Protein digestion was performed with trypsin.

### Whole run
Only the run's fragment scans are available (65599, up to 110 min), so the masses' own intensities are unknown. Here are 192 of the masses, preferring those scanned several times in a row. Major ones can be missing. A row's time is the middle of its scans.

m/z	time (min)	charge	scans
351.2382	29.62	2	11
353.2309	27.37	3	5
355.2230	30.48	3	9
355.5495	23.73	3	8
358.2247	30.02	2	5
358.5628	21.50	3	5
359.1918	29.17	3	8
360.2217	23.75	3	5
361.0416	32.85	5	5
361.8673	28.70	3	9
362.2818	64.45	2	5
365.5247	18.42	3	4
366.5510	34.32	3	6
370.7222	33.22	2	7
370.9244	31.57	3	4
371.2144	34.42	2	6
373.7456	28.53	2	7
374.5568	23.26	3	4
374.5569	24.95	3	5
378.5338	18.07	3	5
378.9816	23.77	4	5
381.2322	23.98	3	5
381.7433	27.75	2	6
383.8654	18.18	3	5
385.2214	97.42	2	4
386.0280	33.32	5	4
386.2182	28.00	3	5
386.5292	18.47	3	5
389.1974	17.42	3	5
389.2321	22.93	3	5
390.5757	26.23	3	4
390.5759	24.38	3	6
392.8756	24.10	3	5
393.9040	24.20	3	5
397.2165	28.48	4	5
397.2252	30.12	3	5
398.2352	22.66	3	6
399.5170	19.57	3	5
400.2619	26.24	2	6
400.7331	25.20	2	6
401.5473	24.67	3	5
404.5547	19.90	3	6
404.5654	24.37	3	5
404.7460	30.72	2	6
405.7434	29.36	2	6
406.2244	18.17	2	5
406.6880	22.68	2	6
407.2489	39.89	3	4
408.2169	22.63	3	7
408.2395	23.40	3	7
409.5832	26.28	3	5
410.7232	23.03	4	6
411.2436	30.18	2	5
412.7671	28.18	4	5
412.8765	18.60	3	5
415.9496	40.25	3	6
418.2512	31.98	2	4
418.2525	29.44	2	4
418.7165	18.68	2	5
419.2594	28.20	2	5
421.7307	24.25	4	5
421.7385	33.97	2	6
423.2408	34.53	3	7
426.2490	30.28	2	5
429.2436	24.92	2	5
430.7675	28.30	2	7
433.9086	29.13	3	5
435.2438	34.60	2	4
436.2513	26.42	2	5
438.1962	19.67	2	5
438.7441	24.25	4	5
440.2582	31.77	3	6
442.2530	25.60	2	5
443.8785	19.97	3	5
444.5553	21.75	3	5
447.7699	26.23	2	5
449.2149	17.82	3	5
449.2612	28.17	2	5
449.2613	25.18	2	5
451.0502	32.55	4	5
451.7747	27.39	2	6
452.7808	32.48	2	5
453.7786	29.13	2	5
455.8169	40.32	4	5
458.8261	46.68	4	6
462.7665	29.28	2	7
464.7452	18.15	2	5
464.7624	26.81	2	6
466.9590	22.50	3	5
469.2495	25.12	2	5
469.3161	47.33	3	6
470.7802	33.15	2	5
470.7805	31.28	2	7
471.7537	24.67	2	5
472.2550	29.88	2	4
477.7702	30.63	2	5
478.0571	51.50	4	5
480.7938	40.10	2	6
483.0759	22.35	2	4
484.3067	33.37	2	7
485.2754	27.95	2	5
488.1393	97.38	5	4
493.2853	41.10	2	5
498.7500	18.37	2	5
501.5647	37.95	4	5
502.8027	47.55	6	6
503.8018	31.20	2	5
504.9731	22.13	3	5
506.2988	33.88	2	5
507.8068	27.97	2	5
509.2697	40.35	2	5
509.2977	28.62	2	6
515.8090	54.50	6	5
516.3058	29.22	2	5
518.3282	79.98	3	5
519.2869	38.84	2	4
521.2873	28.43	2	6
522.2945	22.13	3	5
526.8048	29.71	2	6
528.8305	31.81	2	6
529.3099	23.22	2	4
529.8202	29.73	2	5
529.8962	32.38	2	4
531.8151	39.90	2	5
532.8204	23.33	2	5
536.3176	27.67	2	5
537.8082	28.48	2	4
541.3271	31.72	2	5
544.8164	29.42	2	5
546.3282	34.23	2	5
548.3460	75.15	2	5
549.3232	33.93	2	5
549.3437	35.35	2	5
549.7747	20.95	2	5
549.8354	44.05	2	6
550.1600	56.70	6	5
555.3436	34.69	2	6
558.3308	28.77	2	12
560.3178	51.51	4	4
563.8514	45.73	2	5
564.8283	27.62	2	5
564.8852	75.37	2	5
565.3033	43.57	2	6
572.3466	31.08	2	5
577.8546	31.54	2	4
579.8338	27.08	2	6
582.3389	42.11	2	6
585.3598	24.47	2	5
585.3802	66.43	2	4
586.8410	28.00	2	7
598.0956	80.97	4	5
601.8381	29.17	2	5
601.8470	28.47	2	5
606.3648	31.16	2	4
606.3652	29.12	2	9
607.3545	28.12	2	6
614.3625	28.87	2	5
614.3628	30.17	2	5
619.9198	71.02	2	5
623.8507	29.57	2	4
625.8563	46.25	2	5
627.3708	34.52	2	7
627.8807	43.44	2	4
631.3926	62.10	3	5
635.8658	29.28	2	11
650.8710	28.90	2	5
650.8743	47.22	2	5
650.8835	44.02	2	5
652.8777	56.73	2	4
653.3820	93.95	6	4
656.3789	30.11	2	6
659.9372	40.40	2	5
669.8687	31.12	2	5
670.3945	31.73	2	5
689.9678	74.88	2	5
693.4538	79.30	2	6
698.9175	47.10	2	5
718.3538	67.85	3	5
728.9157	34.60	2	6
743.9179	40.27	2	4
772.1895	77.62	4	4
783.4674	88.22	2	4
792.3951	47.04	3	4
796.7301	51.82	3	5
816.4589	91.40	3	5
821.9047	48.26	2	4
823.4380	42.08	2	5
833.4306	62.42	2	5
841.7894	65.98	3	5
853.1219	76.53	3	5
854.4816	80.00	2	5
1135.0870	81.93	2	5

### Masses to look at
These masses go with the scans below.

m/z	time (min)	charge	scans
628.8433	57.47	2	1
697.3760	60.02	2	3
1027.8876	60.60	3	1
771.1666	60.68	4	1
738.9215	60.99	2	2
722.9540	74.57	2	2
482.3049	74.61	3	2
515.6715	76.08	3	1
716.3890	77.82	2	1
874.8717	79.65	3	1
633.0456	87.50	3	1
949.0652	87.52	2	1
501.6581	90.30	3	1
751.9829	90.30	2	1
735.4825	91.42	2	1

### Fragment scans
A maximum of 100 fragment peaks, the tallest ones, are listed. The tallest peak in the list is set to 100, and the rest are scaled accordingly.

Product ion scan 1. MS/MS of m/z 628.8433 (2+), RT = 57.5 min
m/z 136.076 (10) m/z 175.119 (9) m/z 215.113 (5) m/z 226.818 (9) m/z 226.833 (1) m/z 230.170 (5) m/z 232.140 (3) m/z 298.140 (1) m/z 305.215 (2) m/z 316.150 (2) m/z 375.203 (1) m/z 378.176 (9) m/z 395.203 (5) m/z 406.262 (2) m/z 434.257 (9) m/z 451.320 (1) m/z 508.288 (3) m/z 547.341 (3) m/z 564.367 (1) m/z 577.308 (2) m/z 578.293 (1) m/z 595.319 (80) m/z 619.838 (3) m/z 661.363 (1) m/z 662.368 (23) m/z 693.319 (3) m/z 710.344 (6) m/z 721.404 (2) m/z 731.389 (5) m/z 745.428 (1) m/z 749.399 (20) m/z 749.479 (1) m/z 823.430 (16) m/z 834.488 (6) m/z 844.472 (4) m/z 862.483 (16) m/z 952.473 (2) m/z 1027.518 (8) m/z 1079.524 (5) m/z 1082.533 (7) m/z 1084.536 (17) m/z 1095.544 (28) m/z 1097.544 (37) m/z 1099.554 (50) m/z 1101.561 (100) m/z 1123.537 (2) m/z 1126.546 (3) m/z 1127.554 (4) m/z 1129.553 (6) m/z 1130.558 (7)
Peaks accounted for:
- y1 +R, 175.12
- y2 +G, 232.14
- y3 +Y, 395.20
- y4 +L, 508.29
- y5 +S, 595.32
- y6 +D, 710.34
- y7 +L, 823.43
- b1 +(+304.21)-E, 434.26
- b2 +L, 547.34
- b3 +D, 662.37
- b4 +S, 749.40
- b5 +L, 862.48
- y2-NH3, 215.11
- y3-NH3, 378.18
- y5-H2O, 577.31
- y5-NH3, 578.29
- y6-NH3, 693.32
- b4-H2O, 731.39
- b5-H2O, 844.47
- a1, 406.26
- a4, 721.40
- a5, 834.49
- p-H2O++, 619.84
- int. LDS-H2O, 298.14
- int. LDS, 316.15
- immonium Y, 136.08
- whole tag, 305.22
Top hit: (+304.21)-ELDSLYGR - confident, 99%

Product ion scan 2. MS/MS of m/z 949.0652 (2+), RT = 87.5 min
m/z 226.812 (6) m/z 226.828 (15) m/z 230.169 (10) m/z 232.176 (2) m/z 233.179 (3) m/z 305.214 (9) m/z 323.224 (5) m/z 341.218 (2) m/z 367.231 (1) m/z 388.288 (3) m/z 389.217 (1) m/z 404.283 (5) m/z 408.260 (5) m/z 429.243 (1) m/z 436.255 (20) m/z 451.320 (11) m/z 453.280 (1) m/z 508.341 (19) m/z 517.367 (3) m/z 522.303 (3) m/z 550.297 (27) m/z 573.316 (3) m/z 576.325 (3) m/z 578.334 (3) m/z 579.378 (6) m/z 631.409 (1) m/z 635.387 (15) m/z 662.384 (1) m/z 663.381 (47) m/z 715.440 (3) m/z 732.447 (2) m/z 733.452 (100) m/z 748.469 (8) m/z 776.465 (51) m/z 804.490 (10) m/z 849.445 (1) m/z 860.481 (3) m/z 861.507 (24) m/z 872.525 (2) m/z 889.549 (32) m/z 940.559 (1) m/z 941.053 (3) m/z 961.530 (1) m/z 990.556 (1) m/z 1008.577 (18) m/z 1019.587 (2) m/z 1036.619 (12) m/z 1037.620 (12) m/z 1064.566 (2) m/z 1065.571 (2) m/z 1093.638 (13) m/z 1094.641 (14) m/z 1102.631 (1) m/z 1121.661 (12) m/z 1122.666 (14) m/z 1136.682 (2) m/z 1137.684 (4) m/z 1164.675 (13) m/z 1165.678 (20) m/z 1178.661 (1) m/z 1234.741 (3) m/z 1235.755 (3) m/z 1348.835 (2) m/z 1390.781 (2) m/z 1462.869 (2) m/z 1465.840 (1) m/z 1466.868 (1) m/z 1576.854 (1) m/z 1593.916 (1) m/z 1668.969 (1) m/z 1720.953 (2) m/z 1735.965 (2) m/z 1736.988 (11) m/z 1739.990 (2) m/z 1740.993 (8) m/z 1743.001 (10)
Peaks accounted for:
- y1 +K(+304.21), 451.32
- y2 +G, 508.34
- y3 +A, 579.38
- y5 +PG, 733.45
- y6 +A, 804.49
- y7 +G, 861.51
- y8 +F, 1008.58
- y9 +L, 1121.66
- y10 +I, 1234.74
- b1 +(+304.21)-M, 436.26
- b2 +N, 550.30
- b3 +L, 663.38
- b4 +I, 776.47
- b5 +L, 889.55
- b6 +F, 1036.62
- b7 +G, 1093.64
- b8 +A, 1164.68
- b5-NH3, 872.53
- b6-NH3, 1019.59
- a1, 408.26
- a2, 522.30
- a3, 635.39
- a4, 748.47
- a8, 1136.68
- p-NH3++, 940.56
- int. NLI, 341.22
- int. LFGA, 389.22
- whole tag, 305.21
- b6 isotope, 1037.62
- b7 isotope, 1094.64
- y9 isotope, 1122.67
- y10 isotope, 1235.76
Top hit: (+304.21)-MNLILFGAPGAGK(+304.21) - confident, 99%

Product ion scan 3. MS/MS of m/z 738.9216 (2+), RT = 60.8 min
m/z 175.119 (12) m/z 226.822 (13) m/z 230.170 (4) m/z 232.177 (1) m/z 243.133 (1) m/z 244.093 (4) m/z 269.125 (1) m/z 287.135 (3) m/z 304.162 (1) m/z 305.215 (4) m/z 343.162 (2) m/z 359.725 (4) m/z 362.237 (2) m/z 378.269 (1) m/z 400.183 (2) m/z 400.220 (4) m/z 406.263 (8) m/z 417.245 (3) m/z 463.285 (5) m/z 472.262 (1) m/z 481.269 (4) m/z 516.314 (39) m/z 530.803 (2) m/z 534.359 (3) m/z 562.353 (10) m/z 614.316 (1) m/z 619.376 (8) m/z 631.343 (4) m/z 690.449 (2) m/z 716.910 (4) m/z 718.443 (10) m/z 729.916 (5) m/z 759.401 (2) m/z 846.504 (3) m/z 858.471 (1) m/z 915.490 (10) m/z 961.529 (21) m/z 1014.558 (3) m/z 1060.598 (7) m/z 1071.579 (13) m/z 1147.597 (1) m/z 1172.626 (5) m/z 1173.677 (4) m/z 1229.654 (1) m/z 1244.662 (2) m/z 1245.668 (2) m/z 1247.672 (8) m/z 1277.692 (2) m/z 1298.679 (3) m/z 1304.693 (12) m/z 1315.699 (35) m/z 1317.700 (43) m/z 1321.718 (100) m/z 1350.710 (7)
Peaks accounted for:
- y1 +R, 175.12
- y2 +E, 304.16
- y3 +L, 417.25
- y4 +V, 516.31
- y5 +D, 631.34
- y6 +Q, 759.40
- y7 +V, 858.47
- y8 +G, 915.49
- y9 +V, 1014.56
- y10 +G, 1071.58
- b1 +(+304.21)-T, 406.26
- b2 +G, 463.29
- b3 +V, 562.35
- b4 +G, 619.38
- b5 +V, 718.44
- b6 +Q, 846.50
- b7 +D, 961.53
- b8 +V, 1060.60
- b9 +L, 1173.68
- y2-NH3, 287.14
- y3-NH3, 400.22
- y5-NH3, 614.32
- a1, 378.27
- a3, 534.36
- a5, 690.45
- p-H2O++, 729.92
- int. LE, 243.13
- int. QD, 244.09
- int. VQD, 343.16
- int. GVQD, 400.18
- whole tag, 305.22
Top hit: (+304.21)-TGVGVQDVLER - confident, 99%

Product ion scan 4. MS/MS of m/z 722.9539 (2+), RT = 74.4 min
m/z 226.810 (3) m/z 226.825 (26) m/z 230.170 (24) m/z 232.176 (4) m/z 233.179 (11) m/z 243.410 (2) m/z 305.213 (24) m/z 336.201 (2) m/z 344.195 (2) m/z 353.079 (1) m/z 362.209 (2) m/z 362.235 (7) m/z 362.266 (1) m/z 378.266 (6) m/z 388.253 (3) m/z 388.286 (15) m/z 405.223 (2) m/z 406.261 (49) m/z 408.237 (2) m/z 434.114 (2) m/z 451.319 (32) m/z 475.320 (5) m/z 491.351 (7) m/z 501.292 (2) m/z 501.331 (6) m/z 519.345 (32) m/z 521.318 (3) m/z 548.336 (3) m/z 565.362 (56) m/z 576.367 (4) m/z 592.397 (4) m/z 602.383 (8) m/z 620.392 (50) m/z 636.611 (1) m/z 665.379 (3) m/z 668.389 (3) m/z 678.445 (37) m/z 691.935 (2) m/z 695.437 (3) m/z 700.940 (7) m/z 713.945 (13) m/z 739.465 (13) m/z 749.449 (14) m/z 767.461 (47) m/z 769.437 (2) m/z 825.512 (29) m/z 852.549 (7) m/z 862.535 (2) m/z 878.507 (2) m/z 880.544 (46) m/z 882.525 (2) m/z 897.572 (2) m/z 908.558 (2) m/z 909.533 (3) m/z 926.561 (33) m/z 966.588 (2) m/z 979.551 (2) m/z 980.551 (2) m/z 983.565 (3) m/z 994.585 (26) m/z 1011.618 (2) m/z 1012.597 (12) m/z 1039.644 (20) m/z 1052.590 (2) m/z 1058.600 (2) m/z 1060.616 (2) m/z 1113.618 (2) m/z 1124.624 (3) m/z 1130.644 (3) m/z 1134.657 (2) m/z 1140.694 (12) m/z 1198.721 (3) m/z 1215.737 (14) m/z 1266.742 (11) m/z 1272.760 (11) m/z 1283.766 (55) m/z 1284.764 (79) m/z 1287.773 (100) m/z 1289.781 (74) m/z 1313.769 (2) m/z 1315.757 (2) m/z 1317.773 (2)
Peaks accounted for:
- y1 +K(+304.21), 451.32
- y2 +N, 565.36
- y3 +L, 678.45
- y4 +F, 825.51
- y5 +T, 926.56
- y6 +L, 1039.64
- b1 +(+304.21)-T, 406.26
- b2 +L, 519.35
- b3 +T, 620.39
- b4 +F, 767.46
- b5 +L, 880.54
- b6 +N, 994.59
- y2-NH3, 548.34
- y5-H2O, 908.56
- y5-NH3, 909.53
- b2-H2O, 501.33
- b3-H2O, 602.38
- b4-H2O, 749.45
- b5-H2O, 862.54
- a1, 378.27
- a2, 491.35
- a3, 592.40
- a4, 739.47
- a5, 852.55
- a6, 966.59
- p-H2O++, 713.95
- int. LTF-H2O, 344.20
- int. LTF, 362.21
- whole tag, 305.21
Top hit: (+304.21)-TLTFLNK(+304.21) - confident, 99%

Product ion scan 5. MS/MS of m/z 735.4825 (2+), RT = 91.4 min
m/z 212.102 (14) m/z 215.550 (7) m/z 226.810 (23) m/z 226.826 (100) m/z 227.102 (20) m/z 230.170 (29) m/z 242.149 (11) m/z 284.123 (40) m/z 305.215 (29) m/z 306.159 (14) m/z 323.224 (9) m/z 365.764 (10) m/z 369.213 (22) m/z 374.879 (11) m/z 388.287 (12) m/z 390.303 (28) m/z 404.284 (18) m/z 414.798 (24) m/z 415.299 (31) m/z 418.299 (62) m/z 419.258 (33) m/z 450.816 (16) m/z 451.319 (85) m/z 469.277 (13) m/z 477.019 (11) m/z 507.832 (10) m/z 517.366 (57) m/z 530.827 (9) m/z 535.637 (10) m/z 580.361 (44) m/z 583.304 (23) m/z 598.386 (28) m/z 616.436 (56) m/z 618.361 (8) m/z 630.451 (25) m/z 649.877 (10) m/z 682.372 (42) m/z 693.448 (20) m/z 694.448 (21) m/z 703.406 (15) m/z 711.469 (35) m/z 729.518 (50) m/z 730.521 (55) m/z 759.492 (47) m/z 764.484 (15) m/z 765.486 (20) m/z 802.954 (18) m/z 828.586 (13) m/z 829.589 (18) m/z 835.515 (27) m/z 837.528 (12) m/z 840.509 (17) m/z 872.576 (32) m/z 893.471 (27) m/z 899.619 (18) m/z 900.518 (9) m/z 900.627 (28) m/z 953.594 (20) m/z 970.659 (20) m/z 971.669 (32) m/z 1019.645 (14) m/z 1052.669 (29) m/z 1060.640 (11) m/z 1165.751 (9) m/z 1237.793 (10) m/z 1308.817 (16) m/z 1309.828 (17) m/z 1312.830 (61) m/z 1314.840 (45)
Peaks accounted for:
- y1 +K(+304.21), 451.32
- y2 +F, 598.39
- y3 +L, 711.47
- y4 +E, 840.51
- y5 +L, 953.59
- y6 +V, 1052.67
- b1 +(+304.21)-I, 418.30
- b2 +V, 517.37
- b3 +L, 630.45
- b4 +E, 759.49
- b5 +L, 872.58
- b6 +F, 1019.65
- y3-NH3, 694.45
- a1, 390.30
- whole tag, 305.22
Top hit: (+304.21)-IVLELFK(+304.21) - confident, 99%
Likely interfering peptide: (+304.21)-VLVLVAAPEGIAALEK(+304.21)/3 at m/z 734.46, with y2 580.36, b3 616.44, y3 693.45, b4 729.52, y4 764.48, b5 828.59, y5 835.52, b6 899.62, b7 970.66

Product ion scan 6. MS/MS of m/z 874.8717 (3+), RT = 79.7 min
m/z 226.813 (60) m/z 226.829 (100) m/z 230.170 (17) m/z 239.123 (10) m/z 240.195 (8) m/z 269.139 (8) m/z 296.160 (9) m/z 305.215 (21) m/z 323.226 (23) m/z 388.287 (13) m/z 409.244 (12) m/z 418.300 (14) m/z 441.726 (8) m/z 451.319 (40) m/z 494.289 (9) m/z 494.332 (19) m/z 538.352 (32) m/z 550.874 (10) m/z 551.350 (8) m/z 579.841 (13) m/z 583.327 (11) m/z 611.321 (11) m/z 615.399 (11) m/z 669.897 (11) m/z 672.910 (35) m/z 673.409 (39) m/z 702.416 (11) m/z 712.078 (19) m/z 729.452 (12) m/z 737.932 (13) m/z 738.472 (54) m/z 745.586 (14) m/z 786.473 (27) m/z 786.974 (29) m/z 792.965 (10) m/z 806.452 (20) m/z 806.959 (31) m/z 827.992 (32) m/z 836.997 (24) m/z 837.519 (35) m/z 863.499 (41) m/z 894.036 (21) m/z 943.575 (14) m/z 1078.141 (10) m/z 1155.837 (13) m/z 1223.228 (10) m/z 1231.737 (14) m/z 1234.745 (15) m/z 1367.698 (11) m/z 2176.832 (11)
Peaks accounted for:
- y1 +K(+304.21), 451.32
- y2 +S, 538.35
- y4 +SL, 738.47
- b1 +(+304.21)-I, 418.30
- b3++ +K(+304.21)H, 494.33
- b4++ +L, 550.87
- b5++ +E, 615.40
- b6++ +D, 672.91
- b7++ +L, 729.45
- b8++ +N, 786.47
- b9++ +T, 837.00
- b9-H2O++, 827.99
- b14-NH3++, 1078.14
- whole tag, 305.22
- b6++ isotope, 673.41
- b8++ isotope, 786.97
Top hit: (+304.21)-IK(+304.21)HLEDLNTLVSLSK(+304.21) - confident, 99%

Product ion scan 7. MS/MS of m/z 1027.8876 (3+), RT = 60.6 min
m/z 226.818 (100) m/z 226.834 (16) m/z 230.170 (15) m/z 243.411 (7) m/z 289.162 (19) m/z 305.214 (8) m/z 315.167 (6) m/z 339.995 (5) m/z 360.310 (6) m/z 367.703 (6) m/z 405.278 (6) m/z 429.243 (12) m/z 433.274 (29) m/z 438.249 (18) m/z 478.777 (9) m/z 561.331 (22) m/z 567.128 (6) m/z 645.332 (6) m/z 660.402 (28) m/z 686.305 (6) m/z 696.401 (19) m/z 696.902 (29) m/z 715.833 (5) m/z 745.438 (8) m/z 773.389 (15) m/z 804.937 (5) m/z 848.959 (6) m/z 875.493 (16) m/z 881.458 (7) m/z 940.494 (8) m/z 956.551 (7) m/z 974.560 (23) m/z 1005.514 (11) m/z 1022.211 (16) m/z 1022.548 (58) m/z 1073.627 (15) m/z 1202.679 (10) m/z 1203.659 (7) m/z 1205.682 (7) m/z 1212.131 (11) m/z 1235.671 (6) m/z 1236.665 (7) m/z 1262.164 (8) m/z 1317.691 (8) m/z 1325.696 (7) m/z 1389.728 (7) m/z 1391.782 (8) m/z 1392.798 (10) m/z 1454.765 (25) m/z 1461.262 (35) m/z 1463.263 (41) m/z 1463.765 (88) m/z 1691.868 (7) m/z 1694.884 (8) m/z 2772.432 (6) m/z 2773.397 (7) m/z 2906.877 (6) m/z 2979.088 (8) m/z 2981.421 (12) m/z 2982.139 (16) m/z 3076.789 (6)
Peaks accounted for:
- y2 +NR, 289.16
- y5 +NLE, 645.33
- y6 +Q, 773.39
- y7 +K(+304.21), 1205.68
- y9 +SV, 1391.78
- y9++, 696.40
- y12 +STD, 1694.88
- y14++ +NA, 940.49
- b1 +(+304.21)-Q, 433.27
- b2 +Q, 561.33
- b3 +V, 660.40
- b5 +NT, 875.49
- b6 +V, 974.56
- b7 +V, 1073.63
- b8 +E, 1202.68
- b6-H2O, 956.55
- a1, 405.28
- p-NH3+++, 1022.21
- int. VNT, 315.17
- whole tag, 305.21
- y9++ isotope, 696.90
Top hit: (+304.21)-QQVNTVVENASTDSVK(+304.21)QNLENR - confident, 99%

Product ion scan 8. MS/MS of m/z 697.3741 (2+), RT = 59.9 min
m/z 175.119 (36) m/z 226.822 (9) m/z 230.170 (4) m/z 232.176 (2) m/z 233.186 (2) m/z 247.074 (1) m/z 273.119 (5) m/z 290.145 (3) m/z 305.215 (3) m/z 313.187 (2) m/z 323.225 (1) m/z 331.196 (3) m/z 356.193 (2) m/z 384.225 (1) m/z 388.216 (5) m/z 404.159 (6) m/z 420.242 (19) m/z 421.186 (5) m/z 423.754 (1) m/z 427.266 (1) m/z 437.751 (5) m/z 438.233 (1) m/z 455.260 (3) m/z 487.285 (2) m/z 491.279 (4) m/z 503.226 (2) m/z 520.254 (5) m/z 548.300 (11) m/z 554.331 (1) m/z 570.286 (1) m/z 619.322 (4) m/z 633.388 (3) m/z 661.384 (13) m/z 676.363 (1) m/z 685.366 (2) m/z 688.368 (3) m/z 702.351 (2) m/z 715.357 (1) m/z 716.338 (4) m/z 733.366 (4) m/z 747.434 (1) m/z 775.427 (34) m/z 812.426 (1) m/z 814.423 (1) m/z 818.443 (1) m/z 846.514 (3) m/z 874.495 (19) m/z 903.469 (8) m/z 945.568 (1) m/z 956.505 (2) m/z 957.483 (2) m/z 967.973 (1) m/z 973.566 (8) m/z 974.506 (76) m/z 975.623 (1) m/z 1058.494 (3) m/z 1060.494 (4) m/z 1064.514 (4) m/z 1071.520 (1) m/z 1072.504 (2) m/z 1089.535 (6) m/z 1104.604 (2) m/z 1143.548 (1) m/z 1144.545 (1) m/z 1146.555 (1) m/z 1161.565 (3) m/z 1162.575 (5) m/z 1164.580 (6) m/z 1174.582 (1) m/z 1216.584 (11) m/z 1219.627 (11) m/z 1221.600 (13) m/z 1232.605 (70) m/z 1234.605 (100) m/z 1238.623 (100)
Peaks accounted for:
- y1 +R, 175.12
- y2 +D, 290.15
- y3 +M, 421.19
- y4 +V, 520.25
- y5 +V, 619.32
- y6 +N, 733.37
- y8 +GL, 903.47
- y9 +A, 974.51
- b1 +(+304.21)-D, 420.24
- b2 +A, 491.28
- b3 +G, 548.30
- b4 +L, 661.38
- b5 +N, 775.43
- b6 +V, 874.50
- b7 +V, 973.57
- b8 +M, 1104.60
- b9 +D, 1219.63
- y2-NH3, 273.12
- y3-NH3, 404.16
- y4-NH3, 503.23
- y6-H2O, 715.36
- y6-NH3, 716.34
- y9-H2O, 956.51
- y9-NH3, 957.48
- a4, 633.39
- a5, 747.43
- a7, 945.57
- p-H2O++, 688.37
- int. MD, 247.07
- int. NVV, 313.19
- int. AGLN, 356.19
- int. GLNV, 384.23
- whole tag, 305.22
Top hit: (+304.21)-DAGLNVVMDR - confident, 99%

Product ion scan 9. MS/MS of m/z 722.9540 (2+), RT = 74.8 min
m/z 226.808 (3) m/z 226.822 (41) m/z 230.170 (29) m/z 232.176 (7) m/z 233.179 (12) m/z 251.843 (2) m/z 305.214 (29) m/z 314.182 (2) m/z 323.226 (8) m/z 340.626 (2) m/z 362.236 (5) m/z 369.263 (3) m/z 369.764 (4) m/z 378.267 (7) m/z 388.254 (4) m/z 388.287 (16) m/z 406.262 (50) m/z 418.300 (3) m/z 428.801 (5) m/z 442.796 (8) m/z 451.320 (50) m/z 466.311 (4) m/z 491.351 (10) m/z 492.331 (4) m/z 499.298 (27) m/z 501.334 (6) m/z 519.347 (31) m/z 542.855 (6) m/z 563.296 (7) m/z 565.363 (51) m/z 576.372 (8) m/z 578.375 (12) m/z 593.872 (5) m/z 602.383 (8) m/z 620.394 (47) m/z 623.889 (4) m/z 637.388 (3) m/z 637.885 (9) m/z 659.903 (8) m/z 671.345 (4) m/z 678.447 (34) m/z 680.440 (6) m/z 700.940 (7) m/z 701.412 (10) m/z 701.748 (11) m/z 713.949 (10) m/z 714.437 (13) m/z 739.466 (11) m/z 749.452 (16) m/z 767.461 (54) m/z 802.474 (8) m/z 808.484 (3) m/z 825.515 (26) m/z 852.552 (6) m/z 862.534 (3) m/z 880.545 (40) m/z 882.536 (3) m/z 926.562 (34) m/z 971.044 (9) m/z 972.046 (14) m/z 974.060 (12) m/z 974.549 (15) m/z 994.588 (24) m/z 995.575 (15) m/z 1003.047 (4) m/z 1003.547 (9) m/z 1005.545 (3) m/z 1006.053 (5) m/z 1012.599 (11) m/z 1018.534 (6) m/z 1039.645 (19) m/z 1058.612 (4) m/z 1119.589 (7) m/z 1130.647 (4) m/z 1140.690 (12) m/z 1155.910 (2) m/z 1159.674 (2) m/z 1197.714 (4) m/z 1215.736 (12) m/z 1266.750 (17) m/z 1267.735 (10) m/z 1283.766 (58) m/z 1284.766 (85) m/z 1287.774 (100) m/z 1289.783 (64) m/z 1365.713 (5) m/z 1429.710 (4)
The same precursor as scan 4 and at about the same time. Shared peaks include that scan's b5, b6, y1, y2, y3, y4, y5 and y6.
Peaks accounted for:
- y1 +K(+304.21), 451.32
- y2 +N, 565.36
- y3 +L, 678.45
- y4 +F, 825.52
- y5 +T, 926.56
- y6 +L, 1039.65
- b1 +(+304.21)-T, 406.26
- b2 +L, 519.35
- b3 +T, 620.39
- b4 +F, 767.46
- b5 +L, 880.55
- b6 +N, 994.59
- y4-NH3, 808.48
- b2-H2O, 501.33
- b3-H2O, 602.38
- b4-H2O, 749.45
- b5-H2O, 862.53
- a1, 378.27
- a2, 491.35
- a4, 739.47
- a5, 852.55
- p-H2O++, 713.95
- p-NH3++, 714.44
- whole tag, 305.21
Top hit: (+304.21)-TLTFLNK(+304.21) - confident, 99%

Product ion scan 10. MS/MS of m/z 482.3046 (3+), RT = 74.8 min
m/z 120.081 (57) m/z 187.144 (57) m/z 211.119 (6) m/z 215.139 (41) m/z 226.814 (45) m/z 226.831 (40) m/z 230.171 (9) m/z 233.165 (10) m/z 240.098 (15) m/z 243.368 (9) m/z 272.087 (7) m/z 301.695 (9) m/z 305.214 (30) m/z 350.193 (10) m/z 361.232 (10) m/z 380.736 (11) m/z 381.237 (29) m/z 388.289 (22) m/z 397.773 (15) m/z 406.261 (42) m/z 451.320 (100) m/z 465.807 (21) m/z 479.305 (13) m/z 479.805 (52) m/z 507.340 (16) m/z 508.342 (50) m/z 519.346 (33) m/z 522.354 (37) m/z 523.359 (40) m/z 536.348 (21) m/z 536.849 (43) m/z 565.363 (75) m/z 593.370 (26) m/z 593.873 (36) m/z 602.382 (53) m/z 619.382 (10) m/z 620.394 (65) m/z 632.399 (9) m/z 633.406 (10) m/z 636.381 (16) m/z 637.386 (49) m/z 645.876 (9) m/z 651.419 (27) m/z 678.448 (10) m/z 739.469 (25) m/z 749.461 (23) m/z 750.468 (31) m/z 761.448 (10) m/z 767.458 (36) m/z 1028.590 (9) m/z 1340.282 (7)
Same neutral mass as scan 4, at another charge and at about the same time. Recurring here: scan 4's b1, b2, b3, b4, y1, y2 and y3.
Peaks accounted for:
- y1 +K(+304.21), 451.32
- y2 +N, 565.36
- y3 +L, 678.45
- b1 +(+304.21)-T, 406.26
- b2 +L, 519.35
- b3 +T, 620.39
- b4 +F, 767.46
- b3-H2O, 602.38
- a4, 739.47
- immonium F, 120.08
- whole tag, 305.21
Top hit: (+304.21)-TLTFLNK(+304.21) - confident, 99%

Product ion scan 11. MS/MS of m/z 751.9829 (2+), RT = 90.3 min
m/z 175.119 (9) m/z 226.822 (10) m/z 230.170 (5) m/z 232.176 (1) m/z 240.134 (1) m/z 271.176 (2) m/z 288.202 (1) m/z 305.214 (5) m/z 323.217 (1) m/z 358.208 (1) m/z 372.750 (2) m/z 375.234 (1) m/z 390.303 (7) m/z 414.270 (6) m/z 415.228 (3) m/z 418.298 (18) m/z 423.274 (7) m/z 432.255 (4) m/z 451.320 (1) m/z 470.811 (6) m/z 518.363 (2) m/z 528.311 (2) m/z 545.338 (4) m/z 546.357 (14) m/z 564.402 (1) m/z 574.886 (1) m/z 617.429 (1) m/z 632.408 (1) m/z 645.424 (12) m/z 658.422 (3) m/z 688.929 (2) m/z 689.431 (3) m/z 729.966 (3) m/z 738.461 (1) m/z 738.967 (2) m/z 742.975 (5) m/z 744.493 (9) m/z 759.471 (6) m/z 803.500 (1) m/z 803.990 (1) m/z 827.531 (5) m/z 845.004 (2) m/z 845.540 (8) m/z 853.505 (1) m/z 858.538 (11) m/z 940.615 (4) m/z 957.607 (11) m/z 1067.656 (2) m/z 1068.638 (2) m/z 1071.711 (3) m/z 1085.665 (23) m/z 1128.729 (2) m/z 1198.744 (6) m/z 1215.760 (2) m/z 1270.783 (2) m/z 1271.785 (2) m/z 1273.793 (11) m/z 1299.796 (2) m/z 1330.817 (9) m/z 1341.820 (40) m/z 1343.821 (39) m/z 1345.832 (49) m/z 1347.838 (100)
Peaks accounted for:
- y1 +R, 175.12
- y2 +L, 288.20
- y3 +S, 375.23
- y4 +G, 432.26
- y5 +L, 545.34
- y6 +L, 658.42
- y7 +T, 759.47
- y8 +V, 858.54
- y9 +V, 957.61
- y10 +Q, 1085.67
- b1 +(+304.21)-L, 418.30
- b2 +Q, 546.36
- b3 +V, 645.42
- b4 +V, 744.49
- b5 +T, 845.54
- b7 +LL, 1071.71
- b8 +G, 1128.73
- b9 +S, 1215.76
- y2-NH3, 271.18
- y3-NH3, 358.21
- y4-NH3, 415.23
- y5-NH3, 528.31
- y10-H2O, 1067.66
- y10-NH3, 1068.64
- b5-H2O, 827.53
- b6-H2O, 940.62
- b9-NH3, 1198.74
- a1, 390.30
- a2, 518.36
- a3, 617.43
- p-H2O++, 742.98
- whole tag, 305.21
Top hit: (+304.21)-LQVVTLLGSLR - confident, 99%

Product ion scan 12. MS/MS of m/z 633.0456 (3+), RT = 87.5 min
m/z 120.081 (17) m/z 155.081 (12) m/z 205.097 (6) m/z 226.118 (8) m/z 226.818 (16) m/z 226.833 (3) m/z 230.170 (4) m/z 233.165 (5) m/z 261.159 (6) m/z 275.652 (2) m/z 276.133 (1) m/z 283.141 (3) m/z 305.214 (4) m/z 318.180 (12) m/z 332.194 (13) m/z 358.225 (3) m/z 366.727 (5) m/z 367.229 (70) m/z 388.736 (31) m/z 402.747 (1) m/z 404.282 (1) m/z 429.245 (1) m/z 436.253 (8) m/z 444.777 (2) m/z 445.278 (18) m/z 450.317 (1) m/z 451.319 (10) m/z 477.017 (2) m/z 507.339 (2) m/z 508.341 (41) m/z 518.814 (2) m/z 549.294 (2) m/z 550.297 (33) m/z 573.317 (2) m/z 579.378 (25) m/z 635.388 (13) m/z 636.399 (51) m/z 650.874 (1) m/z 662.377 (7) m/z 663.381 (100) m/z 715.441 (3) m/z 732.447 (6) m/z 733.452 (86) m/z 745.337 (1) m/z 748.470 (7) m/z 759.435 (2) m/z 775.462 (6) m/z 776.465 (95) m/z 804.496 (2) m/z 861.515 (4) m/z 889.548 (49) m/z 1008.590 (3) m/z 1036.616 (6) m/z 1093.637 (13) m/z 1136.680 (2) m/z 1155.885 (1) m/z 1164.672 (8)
The same neutral mass as scan 2, at another charge and at about the same time. Shared peaks include scan 2's b7, b8, y1, y2, y3, y5, y6 and y7.
Peaks accounted for:
- y1 +K(+304.21), 451.32
- y2 +G, 508.34
- y3 +A, 579.38
- y4 +G, 636.40
- y5 +P, 733.45
- y5++, 367.23
- y6 +A, 804.50
- y6++, 402.75
- y7 +G, 861.52
- b1 +(+304.21)-M, 436.25
- b2 +N, 550.30
- b3 +L, 663.38
- b4 +I, 776.47
- b5 +L, 889.55
- b6 +F, 1036.62
- b7 +G, 1093.64
- b8 +A, 1164.67
- b4-NH3, 759.44
- a3, 635.39
- a4, 748.47
- a8, 1136.68
- int. PG, 155.08
- int. FG, 205.10
- int. GAP, 226.12
- int. LF-CO, 233.17
- int. LF, 261.16
- int. FGA, 276.13
- int. GAPG, 283.14
- int. LFG, 318.18
- immonium F, 120.08
- whole tag, 305.21
Top hit: (+304.21)-MNLILFGAPGAGK(+304.21) - confident, 99%

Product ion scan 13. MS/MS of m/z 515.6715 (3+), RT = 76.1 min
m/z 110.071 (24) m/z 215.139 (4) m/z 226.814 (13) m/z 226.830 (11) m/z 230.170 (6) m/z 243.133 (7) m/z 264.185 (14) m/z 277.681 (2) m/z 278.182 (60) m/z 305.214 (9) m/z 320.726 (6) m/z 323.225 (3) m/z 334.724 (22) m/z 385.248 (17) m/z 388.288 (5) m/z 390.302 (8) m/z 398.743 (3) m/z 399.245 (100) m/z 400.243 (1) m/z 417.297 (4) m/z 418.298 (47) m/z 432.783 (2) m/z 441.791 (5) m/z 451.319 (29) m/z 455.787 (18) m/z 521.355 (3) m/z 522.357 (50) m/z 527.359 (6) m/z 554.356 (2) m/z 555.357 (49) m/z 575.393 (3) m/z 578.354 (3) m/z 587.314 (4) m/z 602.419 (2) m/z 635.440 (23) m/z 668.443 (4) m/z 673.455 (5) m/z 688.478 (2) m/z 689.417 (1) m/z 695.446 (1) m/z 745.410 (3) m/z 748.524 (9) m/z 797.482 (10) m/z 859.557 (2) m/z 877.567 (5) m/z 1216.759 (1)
Peaks accounted for:
- y1 +K(+304.21), 451.32
- y2 +A, 522.36
- y3 +L, 635.44
- y4 +L, 748.52
- y5 +E, 877.57
- b1 +(+304.21)-L, 418.30
- b2 +H, 555.36
- b2++, 278.18
- b3 +L, 668.44
- b3++, 334.72
- b4 +E, 797.48
- b4++, 399.25
- b5++ +L, 455.79
- y5-H2O, 859.56
- a1, 390.30
- a2, 527.36
- int. LE-CO, 215.14
- int. LE, 243.13
- immonium H, 110.07
- whole tag, 305.21
Top hit: (+304.21)-LHLELLAK(+304.21) - confident, 99%

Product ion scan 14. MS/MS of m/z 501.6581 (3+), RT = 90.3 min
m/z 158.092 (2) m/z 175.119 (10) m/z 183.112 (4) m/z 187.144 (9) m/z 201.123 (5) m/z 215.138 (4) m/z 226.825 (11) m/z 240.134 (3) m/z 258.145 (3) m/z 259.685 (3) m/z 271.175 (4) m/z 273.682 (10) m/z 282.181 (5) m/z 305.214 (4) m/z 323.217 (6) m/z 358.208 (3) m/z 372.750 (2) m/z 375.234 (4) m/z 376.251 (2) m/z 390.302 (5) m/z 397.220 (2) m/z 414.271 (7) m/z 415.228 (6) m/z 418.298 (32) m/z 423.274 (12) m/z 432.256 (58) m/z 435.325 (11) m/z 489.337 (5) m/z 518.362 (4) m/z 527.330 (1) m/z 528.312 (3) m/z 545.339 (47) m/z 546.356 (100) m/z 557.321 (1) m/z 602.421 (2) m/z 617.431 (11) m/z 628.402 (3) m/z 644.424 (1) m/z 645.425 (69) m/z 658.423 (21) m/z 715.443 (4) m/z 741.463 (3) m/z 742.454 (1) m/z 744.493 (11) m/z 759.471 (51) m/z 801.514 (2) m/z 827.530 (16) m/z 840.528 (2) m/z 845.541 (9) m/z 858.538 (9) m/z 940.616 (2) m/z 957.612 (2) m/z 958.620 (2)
The same neutral mass as scan 11, at another charge and at about the same time. Shared peaks include scan 11's y1, y3, y4, y5, y6, y7, y8 and y9.
Peaks accounted for:
- y1 +R, 175.12
- y3 +SL, 375.23
- y4 +G, 432.26
- y5 +L, 545.34
- y6 +L, 658.42
- y7 +T, 759.47
- y8 +V, 858.54
- y9 +V, 957.61
- b1 +(+304.21)-L, 418.30
- b2 +Q, 546.36
- b3 +V, 645.43
- b4 +V, 744.49
- b5 +T, 845.54
- b6 +L, 958.62
- y1-NH3, 158.09
- y2-NH3, 271.18
- y3-NH3, 358.21
- y4-NH3, 415.23
- y5-H2O, 527.33
- y5-NH3, 528.31
- y7-H2O, 741.46
- y8-H2O, 840.53
- b3-NH3, 628.40
- b5-H2O, 827.53
- b6-H2O, 940.62
- a1, 390.30
- a2, 518.36
- a3, 617.43
- int. VT-H2O, 183.11
- int. TL-CO, 187.14
- int. VT, 201.12
- int. TL, 215.14
- int. LGS-H2O, 240.13
- int. LGS, 258.15
- whole tag, 305.21
Top hit: (+304.21)-LQVVTLLGSLR - confident, 99%

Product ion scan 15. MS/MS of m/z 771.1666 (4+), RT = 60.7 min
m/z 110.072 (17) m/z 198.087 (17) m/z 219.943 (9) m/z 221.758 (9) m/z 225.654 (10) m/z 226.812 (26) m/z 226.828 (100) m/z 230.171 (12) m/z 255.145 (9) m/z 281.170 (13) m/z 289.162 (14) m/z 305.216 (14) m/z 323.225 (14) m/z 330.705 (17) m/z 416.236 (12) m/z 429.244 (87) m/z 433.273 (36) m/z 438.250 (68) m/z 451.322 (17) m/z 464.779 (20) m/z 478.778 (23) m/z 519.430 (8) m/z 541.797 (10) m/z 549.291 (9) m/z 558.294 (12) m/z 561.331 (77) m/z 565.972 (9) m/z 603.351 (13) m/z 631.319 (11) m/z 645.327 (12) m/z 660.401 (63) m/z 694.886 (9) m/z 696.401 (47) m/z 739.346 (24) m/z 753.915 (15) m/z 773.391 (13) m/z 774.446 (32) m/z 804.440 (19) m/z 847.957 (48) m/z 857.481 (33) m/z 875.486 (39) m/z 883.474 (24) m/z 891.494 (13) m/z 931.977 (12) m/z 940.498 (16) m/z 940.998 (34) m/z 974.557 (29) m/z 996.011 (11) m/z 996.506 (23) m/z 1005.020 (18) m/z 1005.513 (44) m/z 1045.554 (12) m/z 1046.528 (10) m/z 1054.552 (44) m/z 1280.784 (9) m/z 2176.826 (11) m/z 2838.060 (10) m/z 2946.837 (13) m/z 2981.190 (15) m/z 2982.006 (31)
Same neutral mass as scan 7, in a different charge state and at about the same time. Shared peaks include that scan's b3, b5, b6, y2, y5, y6, y9++ and y14++.
Peaks accounted for:
- y2 +NR, 289.16
- y5 +NLE, 645.33
- y6 +Q, 773.39
- y7++ +K(+304.21), 603.35
- y9++ +SV, 696.40
- y10++ +D, 753.92
- y11++ +T, 804.44
- y12++ +S, 847.96
- y13++ +A, 883.47
- y14++ +N, 940.50
- y15++ +E, 1005.02
- y16++ +V, 1054.55
- b1 +(+304.21)-Q, 433.27
- b2 +Q, 561.33
- b3 +V, 660.40
- b4 +N, 774.45
- b5 +T, 875.49
- b6 +V, 974.56
- y14-NH3++, 931.98
- y15-H2O++, 996.01
- y15-NH3++, 996.51
- y16-H2O++, 1045.55
- b5-H2O, 857.48
- whole tag, 305.22
- y14++ isotope, 941.00
Top hit: (+304.21)-QQVNTVVENASTDSVK(+304.21)QNLENR - confident, 99%

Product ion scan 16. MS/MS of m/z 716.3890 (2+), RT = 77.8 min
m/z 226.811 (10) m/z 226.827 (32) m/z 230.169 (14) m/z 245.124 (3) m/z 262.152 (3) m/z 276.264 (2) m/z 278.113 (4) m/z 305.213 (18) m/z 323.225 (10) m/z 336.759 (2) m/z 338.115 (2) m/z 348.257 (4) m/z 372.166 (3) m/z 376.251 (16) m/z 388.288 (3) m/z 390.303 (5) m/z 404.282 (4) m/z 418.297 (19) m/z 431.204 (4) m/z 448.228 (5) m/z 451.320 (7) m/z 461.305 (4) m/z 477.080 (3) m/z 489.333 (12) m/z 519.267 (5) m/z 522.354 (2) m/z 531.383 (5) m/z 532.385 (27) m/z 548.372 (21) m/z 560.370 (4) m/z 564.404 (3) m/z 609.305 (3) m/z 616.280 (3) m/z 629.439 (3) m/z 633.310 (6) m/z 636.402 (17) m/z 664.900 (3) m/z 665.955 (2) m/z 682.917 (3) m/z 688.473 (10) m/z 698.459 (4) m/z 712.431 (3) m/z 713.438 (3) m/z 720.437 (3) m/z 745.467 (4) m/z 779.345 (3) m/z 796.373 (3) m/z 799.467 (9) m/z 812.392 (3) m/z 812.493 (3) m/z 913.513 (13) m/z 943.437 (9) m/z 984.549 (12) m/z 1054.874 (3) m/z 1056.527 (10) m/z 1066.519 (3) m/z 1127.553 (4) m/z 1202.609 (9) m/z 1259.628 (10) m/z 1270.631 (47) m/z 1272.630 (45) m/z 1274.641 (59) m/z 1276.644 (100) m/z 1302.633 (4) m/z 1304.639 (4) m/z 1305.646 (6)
Peaks accounted for:
- y2 +SR, 262.15
- y3 +W, 448.23
- y4 +A, 519.27
- y5 +N, 633.31
- y6 +Y, 796.37
- y7 +F, 943.44
- y8 +L, 1056.53
- b1 +(+304.21)-A, 376.25
- b2 +L, 489.33
- b3 +F, 636.40
- b4 +Y, 799.47
- b5 +N, 913.51
- b6 +A, 984.55
- y2-NH3, 245.12
- y3-NH3, 431.20
- y5-NH3, 616.28
- y6-NH3, 779.35
- a1, 348.26
- int. NAW, 372.17
- whole tag, 305.21
Top hit: (+304.21)-ALFYNAWSR - confident, 99%

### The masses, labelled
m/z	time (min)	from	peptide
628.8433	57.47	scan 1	(+304.21)-ELDSLYGR
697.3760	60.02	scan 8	(+304.21)-DAGLNVVMDR
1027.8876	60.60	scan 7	(+304.21)-QQVNTVVENASTDSVK(+304.21)QNLENR
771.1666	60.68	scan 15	(+304.21)-QQVNTVVENASTDSVK(+304.21)QNLENR
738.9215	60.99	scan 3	(+304.21)-TGVGVQDVLER
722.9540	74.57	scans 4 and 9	(+304.21)-TLTFLNK(+304.21)
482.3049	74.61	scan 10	(+304.21)-TLTFLNK(+304.21)
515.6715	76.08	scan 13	(+304.21)-LHLELLAK(+304.21)
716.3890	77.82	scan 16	(+304.21)-ALFYNAWSR
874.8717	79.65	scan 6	(+304.21)-IK(+304.21)HLEDLNTLVSLSK(+304.21)
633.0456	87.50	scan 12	(+304.21)-MNLILFGAPGAGK(+304.21)
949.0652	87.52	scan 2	(+304.21)-MNLILFGAPGAGK(+304.21)
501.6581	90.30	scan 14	(+304.21)-LQVVTLLGSLR
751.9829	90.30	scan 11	(+304.21)-LQVVTLLGSLR
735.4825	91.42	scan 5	(+304.21)-IVLELFK(+304.21)